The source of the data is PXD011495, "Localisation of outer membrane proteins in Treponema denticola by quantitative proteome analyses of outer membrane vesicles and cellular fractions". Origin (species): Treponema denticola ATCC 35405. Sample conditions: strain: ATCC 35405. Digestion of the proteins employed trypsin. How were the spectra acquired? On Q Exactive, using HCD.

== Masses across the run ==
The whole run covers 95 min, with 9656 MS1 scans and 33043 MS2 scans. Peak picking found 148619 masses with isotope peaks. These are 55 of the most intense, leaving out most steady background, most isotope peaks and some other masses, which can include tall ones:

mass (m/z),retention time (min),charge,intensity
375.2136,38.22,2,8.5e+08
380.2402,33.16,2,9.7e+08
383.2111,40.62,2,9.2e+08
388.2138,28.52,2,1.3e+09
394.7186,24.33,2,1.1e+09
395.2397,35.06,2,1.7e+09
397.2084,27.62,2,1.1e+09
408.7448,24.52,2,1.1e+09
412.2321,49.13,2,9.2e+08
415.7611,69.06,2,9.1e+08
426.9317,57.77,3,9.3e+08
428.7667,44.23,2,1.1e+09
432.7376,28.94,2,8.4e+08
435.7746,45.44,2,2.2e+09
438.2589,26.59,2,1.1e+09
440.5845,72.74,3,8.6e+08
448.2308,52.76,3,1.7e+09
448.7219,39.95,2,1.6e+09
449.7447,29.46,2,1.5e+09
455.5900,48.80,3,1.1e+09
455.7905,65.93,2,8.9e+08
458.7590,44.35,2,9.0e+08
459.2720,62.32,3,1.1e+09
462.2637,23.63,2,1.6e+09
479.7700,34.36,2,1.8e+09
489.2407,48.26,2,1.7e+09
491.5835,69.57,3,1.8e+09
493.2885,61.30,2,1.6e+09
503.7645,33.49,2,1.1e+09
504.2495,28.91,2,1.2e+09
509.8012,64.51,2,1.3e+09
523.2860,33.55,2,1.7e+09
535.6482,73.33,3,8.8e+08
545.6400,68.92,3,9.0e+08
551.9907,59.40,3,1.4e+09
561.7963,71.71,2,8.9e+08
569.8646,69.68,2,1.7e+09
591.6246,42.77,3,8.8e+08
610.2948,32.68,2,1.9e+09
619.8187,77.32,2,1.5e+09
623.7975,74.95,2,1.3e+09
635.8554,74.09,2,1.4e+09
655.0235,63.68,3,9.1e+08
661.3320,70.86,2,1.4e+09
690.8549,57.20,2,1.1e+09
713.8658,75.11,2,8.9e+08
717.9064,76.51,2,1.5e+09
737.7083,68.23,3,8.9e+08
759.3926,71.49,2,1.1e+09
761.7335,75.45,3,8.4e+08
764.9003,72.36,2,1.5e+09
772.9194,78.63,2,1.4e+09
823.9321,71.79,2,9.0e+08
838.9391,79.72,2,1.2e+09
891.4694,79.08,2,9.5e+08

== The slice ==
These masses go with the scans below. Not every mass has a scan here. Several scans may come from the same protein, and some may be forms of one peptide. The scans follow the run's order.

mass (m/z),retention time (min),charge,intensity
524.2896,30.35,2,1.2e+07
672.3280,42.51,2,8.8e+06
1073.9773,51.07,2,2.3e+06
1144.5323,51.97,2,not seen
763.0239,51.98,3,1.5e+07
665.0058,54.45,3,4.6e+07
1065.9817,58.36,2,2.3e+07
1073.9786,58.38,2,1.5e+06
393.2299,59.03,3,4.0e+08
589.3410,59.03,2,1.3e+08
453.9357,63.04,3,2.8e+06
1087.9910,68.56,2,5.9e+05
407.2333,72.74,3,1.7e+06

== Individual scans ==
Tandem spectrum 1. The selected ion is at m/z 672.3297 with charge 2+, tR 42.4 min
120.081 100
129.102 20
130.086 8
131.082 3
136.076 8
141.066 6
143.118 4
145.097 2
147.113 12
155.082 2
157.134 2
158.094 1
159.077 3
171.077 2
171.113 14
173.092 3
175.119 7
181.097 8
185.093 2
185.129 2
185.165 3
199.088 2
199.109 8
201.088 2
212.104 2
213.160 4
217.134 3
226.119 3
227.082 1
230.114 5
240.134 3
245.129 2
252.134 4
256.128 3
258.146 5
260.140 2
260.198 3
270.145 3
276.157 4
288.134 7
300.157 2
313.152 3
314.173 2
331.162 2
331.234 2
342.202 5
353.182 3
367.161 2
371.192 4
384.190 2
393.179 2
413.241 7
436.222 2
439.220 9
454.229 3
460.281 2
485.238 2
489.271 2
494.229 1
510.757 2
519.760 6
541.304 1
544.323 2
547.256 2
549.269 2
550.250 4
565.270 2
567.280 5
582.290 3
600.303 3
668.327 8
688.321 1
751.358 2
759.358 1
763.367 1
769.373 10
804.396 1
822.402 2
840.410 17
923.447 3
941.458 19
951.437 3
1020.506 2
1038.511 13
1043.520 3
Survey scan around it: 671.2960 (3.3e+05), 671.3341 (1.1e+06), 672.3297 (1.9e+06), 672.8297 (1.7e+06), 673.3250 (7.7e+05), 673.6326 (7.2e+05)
Peak identities:
120.081  immonium F
129.102  y1-H2O
941.458  y8
840.410  y7
171.113  int(PT-CO)
1038.511  y9
147.113  y1
769.373  y6
439.220  y3
136.076  immonium Y
668.327  y5
130.086  y1-NH3
181.097  int(PT-H2O)
199.109  int(PT)
288.134  b3-H2O
519.760  y9 2+
141.066  b2-H2O
230.114  int(TQ)
258.146  y2-H2O
567.280  y4
252.134  int(PTA-H2O)
371.192  int(PTAT)
550.250  y4-NH3
276.157  y2
270.145  int(PTA)
173.092  int(TA)
217.134  int(FP-CO)
923.447  y8-H2O
131.082  a2
313.152  int(TTQ-H2O)
600.303  int(PTATTQ)
159.077  b2
245.129  int(FP)
155.082  int(TA-H2O)
393.179  int(TQY)
1020.506  y9-H2O
822.402  y7-H2O
549.269  y4-H2O
331.162  int(TTQ)
510.757  y9-H2O 2+
212.104  int(TQ-H2O)
145.097  int(TA-CO)
751.358  y6-H2O
494.229  int(TTQY)
Best match: GTFPTATTQYEK
Conf.: secure
Protein: Pyruvate ferredoxin/flavodoxin oxidoreductase family protein (TDE_0665, Q73PY0)

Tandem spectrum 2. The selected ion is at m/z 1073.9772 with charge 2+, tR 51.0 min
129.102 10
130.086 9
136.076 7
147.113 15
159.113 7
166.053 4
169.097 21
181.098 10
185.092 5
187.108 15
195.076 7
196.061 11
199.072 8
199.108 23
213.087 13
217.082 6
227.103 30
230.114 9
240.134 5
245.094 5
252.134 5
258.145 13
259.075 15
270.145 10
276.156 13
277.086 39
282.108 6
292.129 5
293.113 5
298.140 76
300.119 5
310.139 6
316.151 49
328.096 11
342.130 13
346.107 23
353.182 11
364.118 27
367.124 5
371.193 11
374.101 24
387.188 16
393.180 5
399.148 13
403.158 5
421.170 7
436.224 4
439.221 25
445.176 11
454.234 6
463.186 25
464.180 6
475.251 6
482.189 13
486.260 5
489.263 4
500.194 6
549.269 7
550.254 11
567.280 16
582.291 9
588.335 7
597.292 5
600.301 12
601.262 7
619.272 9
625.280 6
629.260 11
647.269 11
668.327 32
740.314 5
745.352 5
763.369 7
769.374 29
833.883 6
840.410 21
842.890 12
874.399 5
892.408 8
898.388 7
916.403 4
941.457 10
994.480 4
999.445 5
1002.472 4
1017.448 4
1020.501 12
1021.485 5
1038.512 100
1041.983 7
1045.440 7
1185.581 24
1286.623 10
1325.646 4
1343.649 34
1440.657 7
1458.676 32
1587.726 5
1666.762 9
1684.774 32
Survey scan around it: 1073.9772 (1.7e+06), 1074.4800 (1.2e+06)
Compared with scan 1, the neutral mass is about 803.29 Da heavier. Recurring here: that scan's y2, y3, y4, y5, y6, y7, y8 and y9.
Peak identities:
1038.512  y9
298.140  b3-H2O
316.151  b3
277.086  int(EM(+15.99))
1343.649  y12
1458.676  y13
1684.774  y15
668.327  y5
227.103  int(PE)
769.374  y6
364.118  int(SEM(+15.99))
439.221  y3
463.186  b4
1185.581  y10
199.108  int(PT)
346.107  int(SEM(+15.99)-H2O)
840.410  y7
169.097  b2-H2O
567.280  y4
147.113  y1
259.075  int(EM(+15.99)-H2O)
187.108  b2
258.145  y2-H2O
276.156  y2
342.130  int(PED)
399.148  int(PEDG)
842.890  y15 2+
600.301  int(PTATTQ)
1020.501  y9-H2O
371.193  int(PTAT)
550.254  y4-NH3
445.176  b4-H2O
647.269  int(PEDGTF)
129.102  y1-H2O
270.145  int(PTA)
181.098  int(PT-H2O)
1286.623  y11
941.457  y8
130.086  y1-NH3
230.114  int(TQ)
1666.762  y15-H2O
199.072  int(SE-H2O)
1041.983  prec-CH4SO 2+
136.076  immonium Y
159.113  a2
1440.657  y13-H2O
549.269  y4-H2O
421.170  int(QYE)
625.280  b6-CH4SO
833.883  y15-H2O 2+
217.082  int(SE)
292.129  int(QY)
252.134  int(PTA-H2O)
1587.726  y14
1021.485  y9-NH3
245.094  int(M(+15.99)P)
740.314  b7-CH4SO
293.113  int(YE)
393.180  int(TQY)
1325.646  y12-H2O
916.403  y16 2+
Best match: VSEM(+15.99)PEDGTFPTATTQYEK
Conf.: secure
Protein: Pyruvate ferredoxin/flavodoxin oxidoreductase family protein (TDE_0665, Q73PY0)

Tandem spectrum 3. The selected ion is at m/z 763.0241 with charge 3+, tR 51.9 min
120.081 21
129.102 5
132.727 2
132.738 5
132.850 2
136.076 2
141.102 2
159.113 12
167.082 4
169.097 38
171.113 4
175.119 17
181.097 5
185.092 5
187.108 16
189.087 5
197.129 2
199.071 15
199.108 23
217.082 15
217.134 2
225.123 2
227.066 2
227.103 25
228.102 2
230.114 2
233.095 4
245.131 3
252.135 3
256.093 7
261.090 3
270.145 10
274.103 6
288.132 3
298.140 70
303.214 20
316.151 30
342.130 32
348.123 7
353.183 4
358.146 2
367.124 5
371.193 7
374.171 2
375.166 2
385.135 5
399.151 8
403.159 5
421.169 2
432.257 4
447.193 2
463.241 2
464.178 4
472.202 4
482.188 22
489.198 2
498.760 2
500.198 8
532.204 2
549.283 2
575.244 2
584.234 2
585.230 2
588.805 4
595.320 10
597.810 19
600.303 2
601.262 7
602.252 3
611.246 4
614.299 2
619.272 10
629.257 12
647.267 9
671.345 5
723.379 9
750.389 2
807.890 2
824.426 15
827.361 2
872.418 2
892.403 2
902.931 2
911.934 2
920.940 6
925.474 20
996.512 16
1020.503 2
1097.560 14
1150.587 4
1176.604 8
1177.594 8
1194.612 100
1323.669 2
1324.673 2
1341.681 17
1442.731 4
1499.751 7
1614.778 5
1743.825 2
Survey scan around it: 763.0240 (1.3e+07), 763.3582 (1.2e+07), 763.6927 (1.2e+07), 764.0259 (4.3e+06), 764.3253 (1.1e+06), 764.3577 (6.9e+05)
Peak identities:
1194.612  y10
298.140  b3-H2O
169.097  b2-H2O
342.130  int(PED)
316.151  b3
227.103  int(PE)
199.108  int(PT)
120.081  immonium F
303.214  y2
925.474  y7
597.810  y10 2+
175.119  y1
1341.681  y11
996.512  y8
187.108  b2
199.071  int(SE-H2O)
217.082  int(SE)
824.426  y6
1097.560  y9
159.113  a2
270.145  int(PTA)
595.320  y4
647.267  int(PEDGTF)
723.379  y5
399.151  int(PEDG)
500.198  int(PEDGT)
1177.594  y10-NH3
1176.604  y10-H2O
371.193  int(PTAT)
348.123  int(SEM)
1499.751  y13
256.093  int(DGT-H2O)
274.103  int(DGT)
920.940  y16 2+
1614.778  y14
671.345  y11 2+
189.087  int(SE-CO)
403.159  int(QYE-H2O)
181.097  int(PT-H2O)
233.095  int(EM-CO)
432.257  y3
171.113  int(PT-CO)
1442.731  y12
588.805  y10-H2O 2+
261.090  int(EM)
252.135  int(PTA-H2O)
245.131  int(FP)
217.134  int(FP-CO)
807.890  y14 2+
358.146  int(EMP)
549.283  y9 2+
911.934  y16-H2O 2+
136.076  immonium Y
498.760  y8 2+
421.169  int(QYE)
230.114  int(TQ)
447.193  b4
1743.825  y15
600.303  int(PTATTQ)
463.241  y7 2+
1324.673  y11-H2O iso1
872.418  y15 2+
1323.669  y11-H2O
Best match: VSEMPEDGTFPTATTQYEKR
Conf.: secure
Protein: Pyruvate ferredoxin/flavodoxin oxidoreductase family protein (TDE_0665, Q73PY0)

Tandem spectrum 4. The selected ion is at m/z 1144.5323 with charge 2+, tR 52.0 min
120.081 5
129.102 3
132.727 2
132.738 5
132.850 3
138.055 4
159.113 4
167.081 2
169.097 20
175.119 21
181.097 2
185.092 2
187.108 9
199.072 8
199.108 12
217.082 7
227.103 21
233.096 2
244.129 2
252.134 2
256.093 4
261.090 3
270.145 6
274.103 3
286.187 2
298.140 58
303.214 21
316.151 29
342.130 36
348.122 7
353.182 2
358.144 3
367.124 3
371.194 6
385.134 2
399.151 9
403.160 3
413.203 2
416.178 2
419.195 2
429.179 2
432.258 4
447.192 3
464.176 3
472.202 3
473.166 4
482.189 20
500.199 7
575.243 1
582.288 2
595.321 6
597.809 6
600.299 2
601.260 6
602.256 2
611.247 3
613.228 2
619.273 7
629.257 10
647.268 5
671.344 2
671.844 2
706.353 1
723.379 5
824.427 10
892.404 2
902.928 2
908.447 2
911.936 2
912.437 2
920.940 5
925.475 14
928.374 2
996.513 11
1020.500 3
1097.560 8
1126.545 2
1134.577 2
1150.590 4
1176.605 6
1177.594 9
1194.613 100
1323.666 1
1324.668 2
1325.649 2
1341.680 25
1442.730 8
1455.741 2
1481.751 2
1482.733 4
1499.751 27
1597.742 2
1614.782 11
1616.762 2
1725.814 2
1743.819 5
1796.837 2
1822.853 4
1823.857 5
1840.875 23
Peak identities:
1194.613  y10
298.140  b3-H2O
342.130  int(PED)
316.151  b3
1499.751  y13
1341.680  y11
1840.875  y16
303.214  y2
175.119  y1
227.103  int(PE)
169.097  b2-H2O
925.475  y7
199.108  int(PT)
996.513  y8
1614.782  y14
824.427  y6
399.151  int(PEDG)
1177.594  y10-NH3
187.108  b2
199.072  int(SE-H2O)
1097.560  y9
1442.730  y12
217.082  int(SE)
500.199  int(PEDGT)
348.122  int(SEM)
371.194  int(PTAT)
270.145  int(PTA)
595.321  y4
597.809  y10 2+
1176.605  y10-H2O
1823.857  y16-NH3
920.940  y16 2+
723.379  y5
647.268  int(PEDGTF)
120.081  immonium F
1743.819  y15
432.258  y3
159.113  a2
1822.853  y16-H2O
1482.733  y13-NH3
256.093  int(DGT-H2O)
358.144  int(EMP)
447.192  b4
274.103  int(DGT)
261.090  int(EM)
1481.751  y13-H2O
1324.668  y11-H2O iso1
912.437  y16-H2O 2+ iso1
181.097  int(PT-H2O)
429.179  b4-H2O
1597.742  y14-NH3
1725.814  y15-H2O
671.844  y11 2+ iso1
671.344  y11 2+
252.134  int(PTA-H2O)
233.096  int(EM-CO)
911.936  y16-H2O 2+
419.195  a4
908.447  y7-NH3
600.299  int(PTATTQ)
928.374  b9-H2O
286.187  y2-NH3
706.353  y5-NH3
1323.666  y11-H2O
Best match: VSEMPEDGTFPTATTQYEKR as its M+1 isotope
Conf.: secure
Protein: Pyruvate ferredoxin/flavodoxin oxidoreductase family protein (TDE_0665, Q73PY0)

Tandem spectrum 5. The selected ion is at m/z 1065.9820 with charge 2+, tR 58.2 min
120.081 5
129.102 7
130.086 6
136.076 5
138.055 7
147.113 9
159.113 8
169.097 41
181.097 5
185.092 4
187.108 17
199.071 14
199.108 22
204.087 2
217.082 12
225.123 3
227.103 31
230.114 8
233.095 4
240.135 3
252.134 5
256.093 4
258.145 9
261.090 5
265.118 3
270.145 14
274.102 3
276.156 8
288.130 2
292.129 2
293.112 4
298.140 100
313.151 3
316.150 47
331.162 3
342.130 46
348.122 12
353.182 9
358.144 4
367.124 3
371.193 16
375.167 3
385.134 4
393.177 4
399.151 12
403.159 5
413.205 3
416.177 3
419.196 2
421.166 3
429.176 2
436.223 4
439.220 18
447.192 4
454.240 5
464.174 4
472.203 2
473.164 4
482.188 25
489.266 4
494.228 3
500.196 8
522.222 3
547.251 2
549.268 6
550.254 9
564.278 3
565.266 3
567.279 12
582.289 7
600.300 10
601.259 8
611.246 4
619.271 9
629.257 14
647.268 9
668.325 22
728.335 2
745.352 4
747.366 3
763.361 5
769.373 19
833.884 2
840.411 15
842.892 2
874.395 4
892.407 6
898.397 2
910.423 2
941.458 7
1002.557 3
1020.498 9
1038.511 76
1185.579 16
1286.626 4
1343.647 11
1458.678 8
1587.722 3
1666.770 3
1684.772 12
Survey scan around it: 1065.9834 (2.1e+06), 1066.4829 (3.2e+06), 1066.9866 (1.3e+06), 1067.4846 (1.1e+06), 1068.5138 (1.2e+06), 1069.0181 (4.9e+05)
Relative to scan 2, the neutral mass is about 15.99 Da lighter. Shared peaks include scan 2's y9, y10, y11, y12, y13, y14, y15 and y15 2+. Shifted by that mass: that scan's b4 to 447.192.
Peak identities:
298.140  b3-H2O
1038.511  y9
316.150  b3
342.130  int(PED)
169.097  b2-H2O
227.103  int(PE)
199.108  int(PT)
668.325  y5
769.373  y6
439.220  y3
187.108  b2
1185.579  y10
371.193  int(PTAT)
840.411  y7
199.071  int(SE-H2O)
270.145  int(PTA)
567.279  y4
1684.772  y15
217.082  int(SE)
348.122  int(SEM)
399.151  int(PEDG)
1343.647  y12
600.300  int(PTATTQ)
147.113  y1
550.254  y4-NH3
647.268  int(PEDGTF)
258.145  y2-H2O
1020.498  y9-H2O
1458.678  y13
500.196  int(PEDGT)
230.114  int(TQ)
276.156  y2
159.113  a2
129.102  y1-H2O
941.458  y8
549.268  y4-H2O
130.086  y1-NH3
120.081  immonium F
261.090  int(EM)
136.076  immonium Y
252.134  int(PTA-H2O)
181.097  int(PT-H2O)
358.144  int(EMP)
393.177  int(TQY)
256.093  int(DGT-H2O)
447.192  b4
233.095  int(EM-CO)
1286.626  y11
293.112  int(YE)
375.167  int(TQY-H2O)
331.162  int(TTQ)
274.102  int(DGT)
313.151  int(TTQ-H2O)
1587.722  y14
1666.770  y15-H2O
494.228  int(TTQY)
265.118  int(YE-CO)
522.222  int(TQYE)
292.129  int(QY)
842.892  y15 2+
419.196  a4
429.176  b4-H2O
833.884  y15-H2O 2+
Best match: VSEMPEDGTFPTATTQYEK
Conf.: secure
Protein: Pyruvate ferredoxin/flavodoxin oxidoreductase family protein (TDE_0665, Q73PY0)

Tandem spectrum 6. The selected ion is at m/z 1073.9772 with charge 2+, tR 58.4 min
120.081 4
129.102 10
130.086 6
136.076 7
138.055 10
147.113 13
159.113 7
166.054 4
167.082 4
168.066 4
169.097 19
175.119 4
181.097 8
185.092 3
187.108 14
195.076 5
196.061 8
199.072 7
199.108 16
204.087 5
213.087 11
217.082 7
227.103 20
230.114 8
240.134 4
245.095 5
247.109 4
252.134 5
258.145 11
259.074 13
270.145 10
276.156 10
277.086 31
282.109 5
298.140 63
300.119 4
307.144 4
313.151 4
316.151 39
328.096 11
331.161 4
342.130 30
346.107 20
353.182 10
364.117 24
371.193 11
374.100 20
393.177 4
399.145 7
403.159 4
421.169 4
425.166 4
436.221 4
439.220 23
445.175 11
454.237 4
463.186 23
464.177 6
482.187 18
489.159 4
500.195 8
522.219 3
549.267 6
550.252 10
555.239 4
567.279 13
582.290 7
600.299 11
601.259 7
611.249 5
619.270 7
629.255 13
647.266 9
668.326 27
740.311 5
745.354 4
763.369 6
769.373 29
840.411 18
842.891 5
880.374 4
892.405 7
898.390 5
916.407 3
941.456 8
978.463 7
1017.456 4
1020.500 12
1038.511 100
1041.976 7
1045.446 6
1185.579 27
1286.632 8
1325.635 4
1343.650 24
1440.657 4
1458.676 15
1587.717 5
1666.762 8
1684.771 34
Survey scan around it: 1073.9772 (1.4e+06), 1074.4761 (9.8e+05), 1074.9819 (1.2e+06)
Same precursor as scan 2, but 7 min later. The peaks in common include scan 2's y10, y11, y12, y13, y14, y15, y15 2+ and y16 2+.
Peak identities:
1038.511  y9
298.140  b3-H2O
316.151  b3
1684.771  y15
277.086  int(EM(+15.99))
342.130  int(PED)
769.373  y6
668.326  y5
1185.579  y10
1343.650  y12
364.117  int(SEM(+15.99))
439.220  y3
463.186  b4
346.107  int(SEM(+15.99)-H2O)
227.103  int(PE)
169.097  b2-H2O
840.411  y7
199.108  int(PT)
1458.676  y13
187.108  b2
147.113  y1
567.279  y4
259.074  int(EM(+15.99)-H2O)
1020.500  y9-H2O
445.175  b4-H2O
600.299  int(PTATTQ)
371.193  int(PTAT)
258.145  y2-H2O
550.252  y4-NH3
129.102  y1-H2O
276.156  y2
270.145  int(PTA)
647.266  int(PEDGTF)
230.114  int(TQ)
500.195  int(PEDGT)
941.456  y8
1666.762  y15-H2O
1286.632  y11
181.097  int(PT-H2O)
217.082  int(SE)
136.076  immonium Y
159.113  a2
199.072  int(SE-H2O)
1041.976  prec-CH4SO 2+
130.086  y1-NH3
1045.446  b10-CH4SO
549.267  y4-H2O
245.095  int(M(+15.99)P)
252.134  int(PTA-H2O)
842.891  y15 2+
1587.717  y14
740.311  b7-CH4SO
421.169  int(QYE)
1325.635  y12-H2O
403.159  int(QYE-H2O)
331.161  int(TTQ)
393.177  int(TQY)
120.081  immonium F
313.151  int(TTQ-H2O)
1440.657  y13-H2O
522.219  int(TQYE)
916.407  y16 2+
Best match: VSEM(+15.99)PEDGTFPTATTQYEK
Conf.: secure
Protein: Pyruvate ferredoxin/flavodoxin oxidoreductase family protein (TDE_0665, Q73PY0)

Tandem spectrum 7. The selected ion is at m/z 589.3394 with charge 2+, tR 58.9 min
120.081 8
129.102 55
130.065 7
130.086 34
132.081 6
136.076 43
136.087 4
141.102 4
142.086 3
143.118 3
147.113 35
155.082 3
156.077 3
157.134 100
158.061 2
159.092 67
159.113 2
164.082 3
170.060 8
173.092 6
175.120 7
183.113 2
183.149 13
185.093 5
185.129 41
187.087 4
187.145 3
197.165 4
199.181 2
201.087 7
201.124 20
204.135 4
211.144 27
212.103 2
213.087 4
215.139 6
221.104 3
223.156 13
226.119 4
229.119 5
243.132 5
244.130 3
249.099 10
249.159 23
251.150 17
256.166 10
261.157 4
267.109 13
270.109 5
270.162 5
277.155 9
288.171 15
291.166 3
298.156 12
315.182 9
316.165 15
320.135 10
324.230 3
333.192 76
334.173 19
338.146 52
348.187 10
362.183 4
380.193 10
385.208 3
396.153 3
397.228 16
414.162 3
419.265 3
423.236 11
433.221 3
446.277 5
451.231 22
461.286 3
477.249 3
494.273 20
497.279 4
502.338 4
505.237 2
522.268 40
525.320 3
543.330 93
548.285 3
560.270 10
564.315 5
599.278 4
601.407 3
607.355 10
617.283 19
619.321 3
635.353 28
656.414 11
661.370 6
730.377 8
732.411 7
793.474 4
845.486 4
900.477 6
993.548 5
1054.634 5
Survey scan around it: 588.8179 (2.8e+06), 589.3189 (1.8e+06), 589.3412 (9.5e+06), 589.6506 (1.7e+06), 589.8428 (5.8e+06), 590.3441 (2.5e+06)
Peak identities:
157.134  a2
543.330  y4
333.192  y2
159.092  immonium W
129.102  y1-H2O
338.146  int(AEH)
185.129  b2
522.268  b5
147.113  y1
130.086  y1-NH3
635.353  b6
211.144  int(IP)
451.231  int(IAEH)
494.273  a5
251.150  int(HI)
316.165  y2-NH3
183.149  int(IP-CO)
223.156  int(HI-CO)
267.109  int(EH)
656.414  y5
380.193  int(EHI)
607.355  a6
249.099  int(EH-H2O)
256.166  b3
320.135  int(AEH-H2O)
315.182  y2-H2O
201.087  int(AE)
732.411  b7
173.092  int(AE-CO)
993.548  y8
446.277  y3
793.474  y6
845.486  b8
497.279  y8 2+
362.183  int(EHI-H2O)
477.249  int(EHIP)
461.286  int(HIPI)
324.230  int(IPI)
385.208  b4
525.320  y4-H2O
Best match: AIAEHIPIWK
Conf.: secure
Protein: Pyruvate ferredoxin/flavodoxin oxidoreductase family protein (TDE_0665, Q73PY0)

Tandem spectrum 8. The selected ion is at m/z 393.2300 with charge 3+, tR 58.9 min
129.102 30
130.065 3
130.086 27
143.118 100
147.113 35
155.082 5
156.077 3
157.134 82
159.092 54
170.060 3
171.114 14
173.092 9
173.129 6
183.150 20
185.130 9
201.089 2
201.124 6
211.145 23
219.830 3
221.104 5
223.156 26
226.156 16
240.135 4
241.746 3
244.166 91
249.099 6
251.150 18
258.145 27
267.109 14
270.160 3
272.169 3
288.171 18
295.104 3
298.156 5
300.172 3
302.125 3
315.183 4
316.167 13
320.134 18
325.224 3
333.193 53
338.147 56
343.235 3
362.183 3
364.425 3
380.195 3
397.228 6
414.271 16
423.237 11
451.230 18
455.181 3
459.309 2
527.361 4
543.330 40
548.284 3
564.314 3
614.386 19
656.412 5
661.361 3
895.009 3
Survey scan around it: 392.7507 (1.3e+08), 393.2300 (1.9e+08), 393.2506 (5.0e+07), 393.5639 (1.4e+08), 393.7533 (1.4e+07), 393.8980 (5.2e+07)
Same neutral mass as scan 7, at another charge and at about the same time. Recurring here: that scan's b2, y1, y2, y4 and y5.
Peak identities:
157.134  a2
338.147  int(AEH)
159.092  immonium W
333.193  y2
543.330  y4
147.113  y1
129.102  y1-H2O
130.086  y1-NH3
320.134  int(AEH-H2O)
451.230  int(IAEH)
316.167  y2-NH3
185.130  b2
656.412  y5
315.183  y2-H2O
272.169  y4 2+
380.195  int(EHI)
362.183  int(EHI-H2O)
Best match: AIAEHIPIWK
Conf.: secure
Protein: Pyruvate ferredoxin/flavodoxin oxidoreductase family protein (TDE_0665, Q73PY0)

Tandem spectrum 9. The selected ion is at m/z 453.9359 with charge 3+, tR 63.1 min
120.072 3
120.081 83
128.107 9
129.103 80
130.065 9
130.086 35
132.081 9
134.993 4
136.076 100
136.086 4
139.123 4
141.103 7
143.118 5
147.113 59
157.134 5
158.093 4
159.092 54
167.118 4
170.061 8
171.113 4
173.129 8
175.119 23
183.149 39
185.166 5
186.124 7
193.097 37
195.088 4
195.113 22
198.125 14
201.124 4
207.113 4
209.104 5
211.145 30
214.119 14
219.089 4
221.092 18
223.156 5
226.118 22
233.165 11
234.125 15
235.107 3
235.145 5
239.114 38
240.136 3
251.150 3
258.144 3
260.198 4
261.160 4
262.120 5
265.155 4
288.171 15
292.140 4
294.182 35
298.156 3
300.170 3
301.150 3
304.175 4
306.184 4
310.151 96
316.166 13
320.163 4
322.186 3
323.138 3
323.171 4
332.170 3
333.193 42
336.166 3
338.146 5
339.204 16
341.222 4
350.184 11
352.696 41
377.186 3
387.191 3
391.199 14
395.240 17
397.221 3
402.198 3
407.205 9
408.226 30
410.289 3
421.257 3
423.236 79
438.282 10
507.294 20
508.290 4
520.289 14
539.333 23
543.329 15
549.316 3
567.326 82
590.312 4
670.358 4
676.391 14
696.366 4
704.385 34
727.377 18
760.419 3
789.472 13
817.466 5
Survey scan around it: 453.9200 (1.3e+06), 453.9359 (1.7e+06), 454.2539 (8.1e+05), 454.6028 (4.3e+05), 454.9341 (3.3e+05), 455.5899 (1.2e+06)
Compared with scan 8, the neutral mass is about 182.12 Da heavier. Shared peaks include that scan's y1, y2 and y4.
Peak identities:
567.326  b5
129.103  y1-H2O
147.113  y1
159.092  immonium W
333.193  y2
352.696  b6 2+
130.086  y1-NH3
704.385  b6
539.333  a5
175.119  b3-H2O 2+
543.329  y4
676.391  a6
316.166  y2-NH3
789.472  a7
438.282  b4
338.146  int(AEH)
817.466  b7
410.289  a4
549.316  b5-H2O
397.221  int(PIW)
421.257  b4-NH3
Best match: (+26.02)-RAIAEHIPIWK
Conf.: favoured
Protein: Pyruvate ferredoxin/flavodoxin oxidoreductase family protein (TDE_0665, Q73PY0), if the peptide is right

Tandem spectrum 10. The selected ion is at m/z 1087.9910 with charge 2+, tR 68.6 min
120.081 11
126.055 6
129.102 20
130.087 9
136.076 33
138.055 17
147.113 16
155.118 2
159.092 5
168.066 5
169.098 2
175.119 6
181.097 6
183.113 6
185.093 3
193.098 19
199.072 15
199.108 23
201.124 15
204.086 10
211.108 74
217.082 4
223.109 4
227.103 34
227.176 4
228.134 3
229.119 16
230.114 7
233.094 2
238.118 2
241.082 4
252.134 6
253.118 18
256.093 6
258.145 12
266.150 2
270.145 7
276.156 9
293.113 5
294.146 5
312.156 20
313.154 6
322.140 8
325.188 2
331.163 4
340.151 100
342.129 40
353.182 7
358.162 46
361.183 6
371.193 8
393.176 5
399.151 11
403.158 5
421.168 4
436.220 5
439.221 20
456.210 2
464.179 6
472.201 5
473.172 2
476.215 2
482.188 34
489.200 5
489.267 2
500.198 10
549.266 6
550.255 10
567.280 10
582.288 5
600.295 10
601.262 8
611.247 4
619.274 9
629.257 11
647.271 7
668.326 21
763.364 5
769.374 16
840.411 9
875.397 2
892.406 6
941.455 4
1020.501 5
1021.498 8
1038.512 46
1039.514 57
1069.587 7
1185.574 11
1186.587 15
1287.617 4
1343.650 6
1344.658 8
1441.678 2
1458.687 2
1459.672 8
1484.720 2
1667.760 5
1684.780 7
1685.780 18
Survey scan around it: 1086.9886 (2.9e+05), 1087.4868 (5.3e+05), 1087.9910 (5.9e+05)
Peak identities: none
Best match: no peptide assigned

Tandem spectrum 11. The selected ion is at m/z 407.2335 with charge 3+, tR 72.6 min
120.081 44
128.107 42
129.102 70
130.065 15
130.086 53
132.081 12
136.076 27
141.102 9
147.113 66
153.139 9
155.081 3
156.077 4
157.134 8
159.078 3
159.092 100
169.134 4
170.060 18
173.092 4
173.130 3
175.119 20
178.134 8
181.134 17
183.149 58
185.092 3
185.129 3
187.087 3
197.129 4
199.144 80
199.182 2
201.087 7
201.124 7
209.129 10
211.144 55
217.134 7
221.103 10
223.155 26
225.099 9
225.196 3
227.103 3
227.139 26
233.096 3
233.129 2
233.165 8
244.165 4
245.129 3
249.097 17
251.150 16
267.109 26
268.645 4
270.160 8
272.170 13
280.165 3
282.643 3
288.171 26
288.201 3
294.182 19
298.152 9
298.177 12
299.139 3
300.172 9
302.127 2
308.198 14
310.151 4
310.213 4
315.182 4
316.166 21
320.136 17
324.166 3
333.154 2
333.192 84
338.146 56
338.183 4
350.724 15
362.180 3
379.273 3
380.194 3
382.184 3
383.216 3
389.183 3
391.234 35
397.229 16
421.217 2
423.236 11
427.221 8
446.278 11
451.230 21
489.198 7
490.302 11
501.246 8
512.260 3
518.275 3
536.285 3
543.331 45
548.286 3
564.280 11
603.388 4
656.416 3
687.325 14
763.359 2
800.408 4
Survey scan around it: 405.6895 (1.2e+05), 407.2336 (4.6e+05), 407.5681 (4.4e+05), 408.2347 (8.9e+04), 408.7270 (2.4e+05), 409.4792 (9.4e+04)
Against scan 8, this peptide measures about 42.01 Da heavier. Recurring here: scan 8's y1, y2, y4, y4 2+ and y5. Moved by the same mass: scan 8's b2 to 227.139.
Peak identities:
159.092  immonium W
333.192  y2
199.144  a2
129.102  y1-H2O
147.113  y1
338.146  int(AEH)
130.086  y1-NH3
543.331  y4
227.139  b2
316.166  y2-NH3
451.230  int(IAEH)
320.136  int(AEH-H2O)
272.170  y4 2+
298.177  b3
564.280  b5
446.278  y3
209.129  b2-H2O
427.221  b4
315.182  y2-H2O
280.165  b3-H2O
536.285  a5
282.643  b5 2+
380.194  int(EHI)
656.416  y5
Best match: (+42.01)-AIAEHIPIWK
Conf.: probable
Protein: Pyruvate ferredoxin/flavodoxin oxidoreductase family protein (TDE_0665, Q73PY0)

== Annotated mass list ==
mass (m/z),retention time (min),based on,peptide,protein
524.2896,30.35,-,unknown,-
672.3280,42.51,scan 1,GTFPTATTQYEK,Pyruvate ferredoxin/flavodoxin oxidoreductase family protein (Q73PY0)
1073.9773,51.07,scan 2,VSEM(+15.99)PEDGTFPTATTQYEK,Pyruvate ferredoxin/flavodoxin oxidoreductase family protein (Q73PY0)
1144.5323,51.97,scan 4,VSEMPEDGTFPTATTQYEKR as its M+1 isotope,Pyruvate ferredoxin/flavodoxin oxidoreductase family protein (Q73PY0)
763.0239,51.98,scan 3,VSEMPEDGTFPTATTQYEKR,Pyruvate ferredoxin/flavodoxin oxidoreductase family protein (Q73PY0)
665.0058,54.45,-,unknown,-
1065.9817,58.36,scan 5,VSEMPEDGTFPTATTQYEK,Pyruvate ferredoxin/flavodoxin oxidoreductase family protein (Q73PY0)
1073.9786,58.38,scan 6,VSEM(+15.99)PEDGTFPTATTQYEK,Pyruvate ferredoxin/flavodoxin oxidoreductase family protein (Q73PY0)
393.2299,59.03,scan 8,AIAEHIPIWK,Pyruvate ferredoxin/flavodoxin oxidoreductase family protein (Q73PY0)
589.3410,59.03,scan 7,AIAEHIPIWK,Pyruvate ferredoxin/flavodoxin oxidoreductase family protein (Q73PY0)
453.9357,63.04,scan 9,(+26.02)-RAIAEHIPIWK (uncertain),"Pyruvate ferredoxin/flavodoxin oxidoreductase family protein (Q73PY0), if the peptide is right"
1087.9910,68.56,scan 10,unknown,-
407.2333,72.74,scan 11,(+42.01)-AIAEHIPIWK,Pyruvate ferredoxin/flavodoxin oxidoreductase family protein (Q73PY0)

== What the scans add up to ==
- Scans 1, 2, 3, 4, 5, 6, 7, 8 and 11: 4 peptides of Pyruvate ferredoxin/flavodoxin oxidoreductase family protein (TDE_0665, Q73PY0). These scans cover residues 664-693 of its 1186 residues. Scan 9 may belong here too.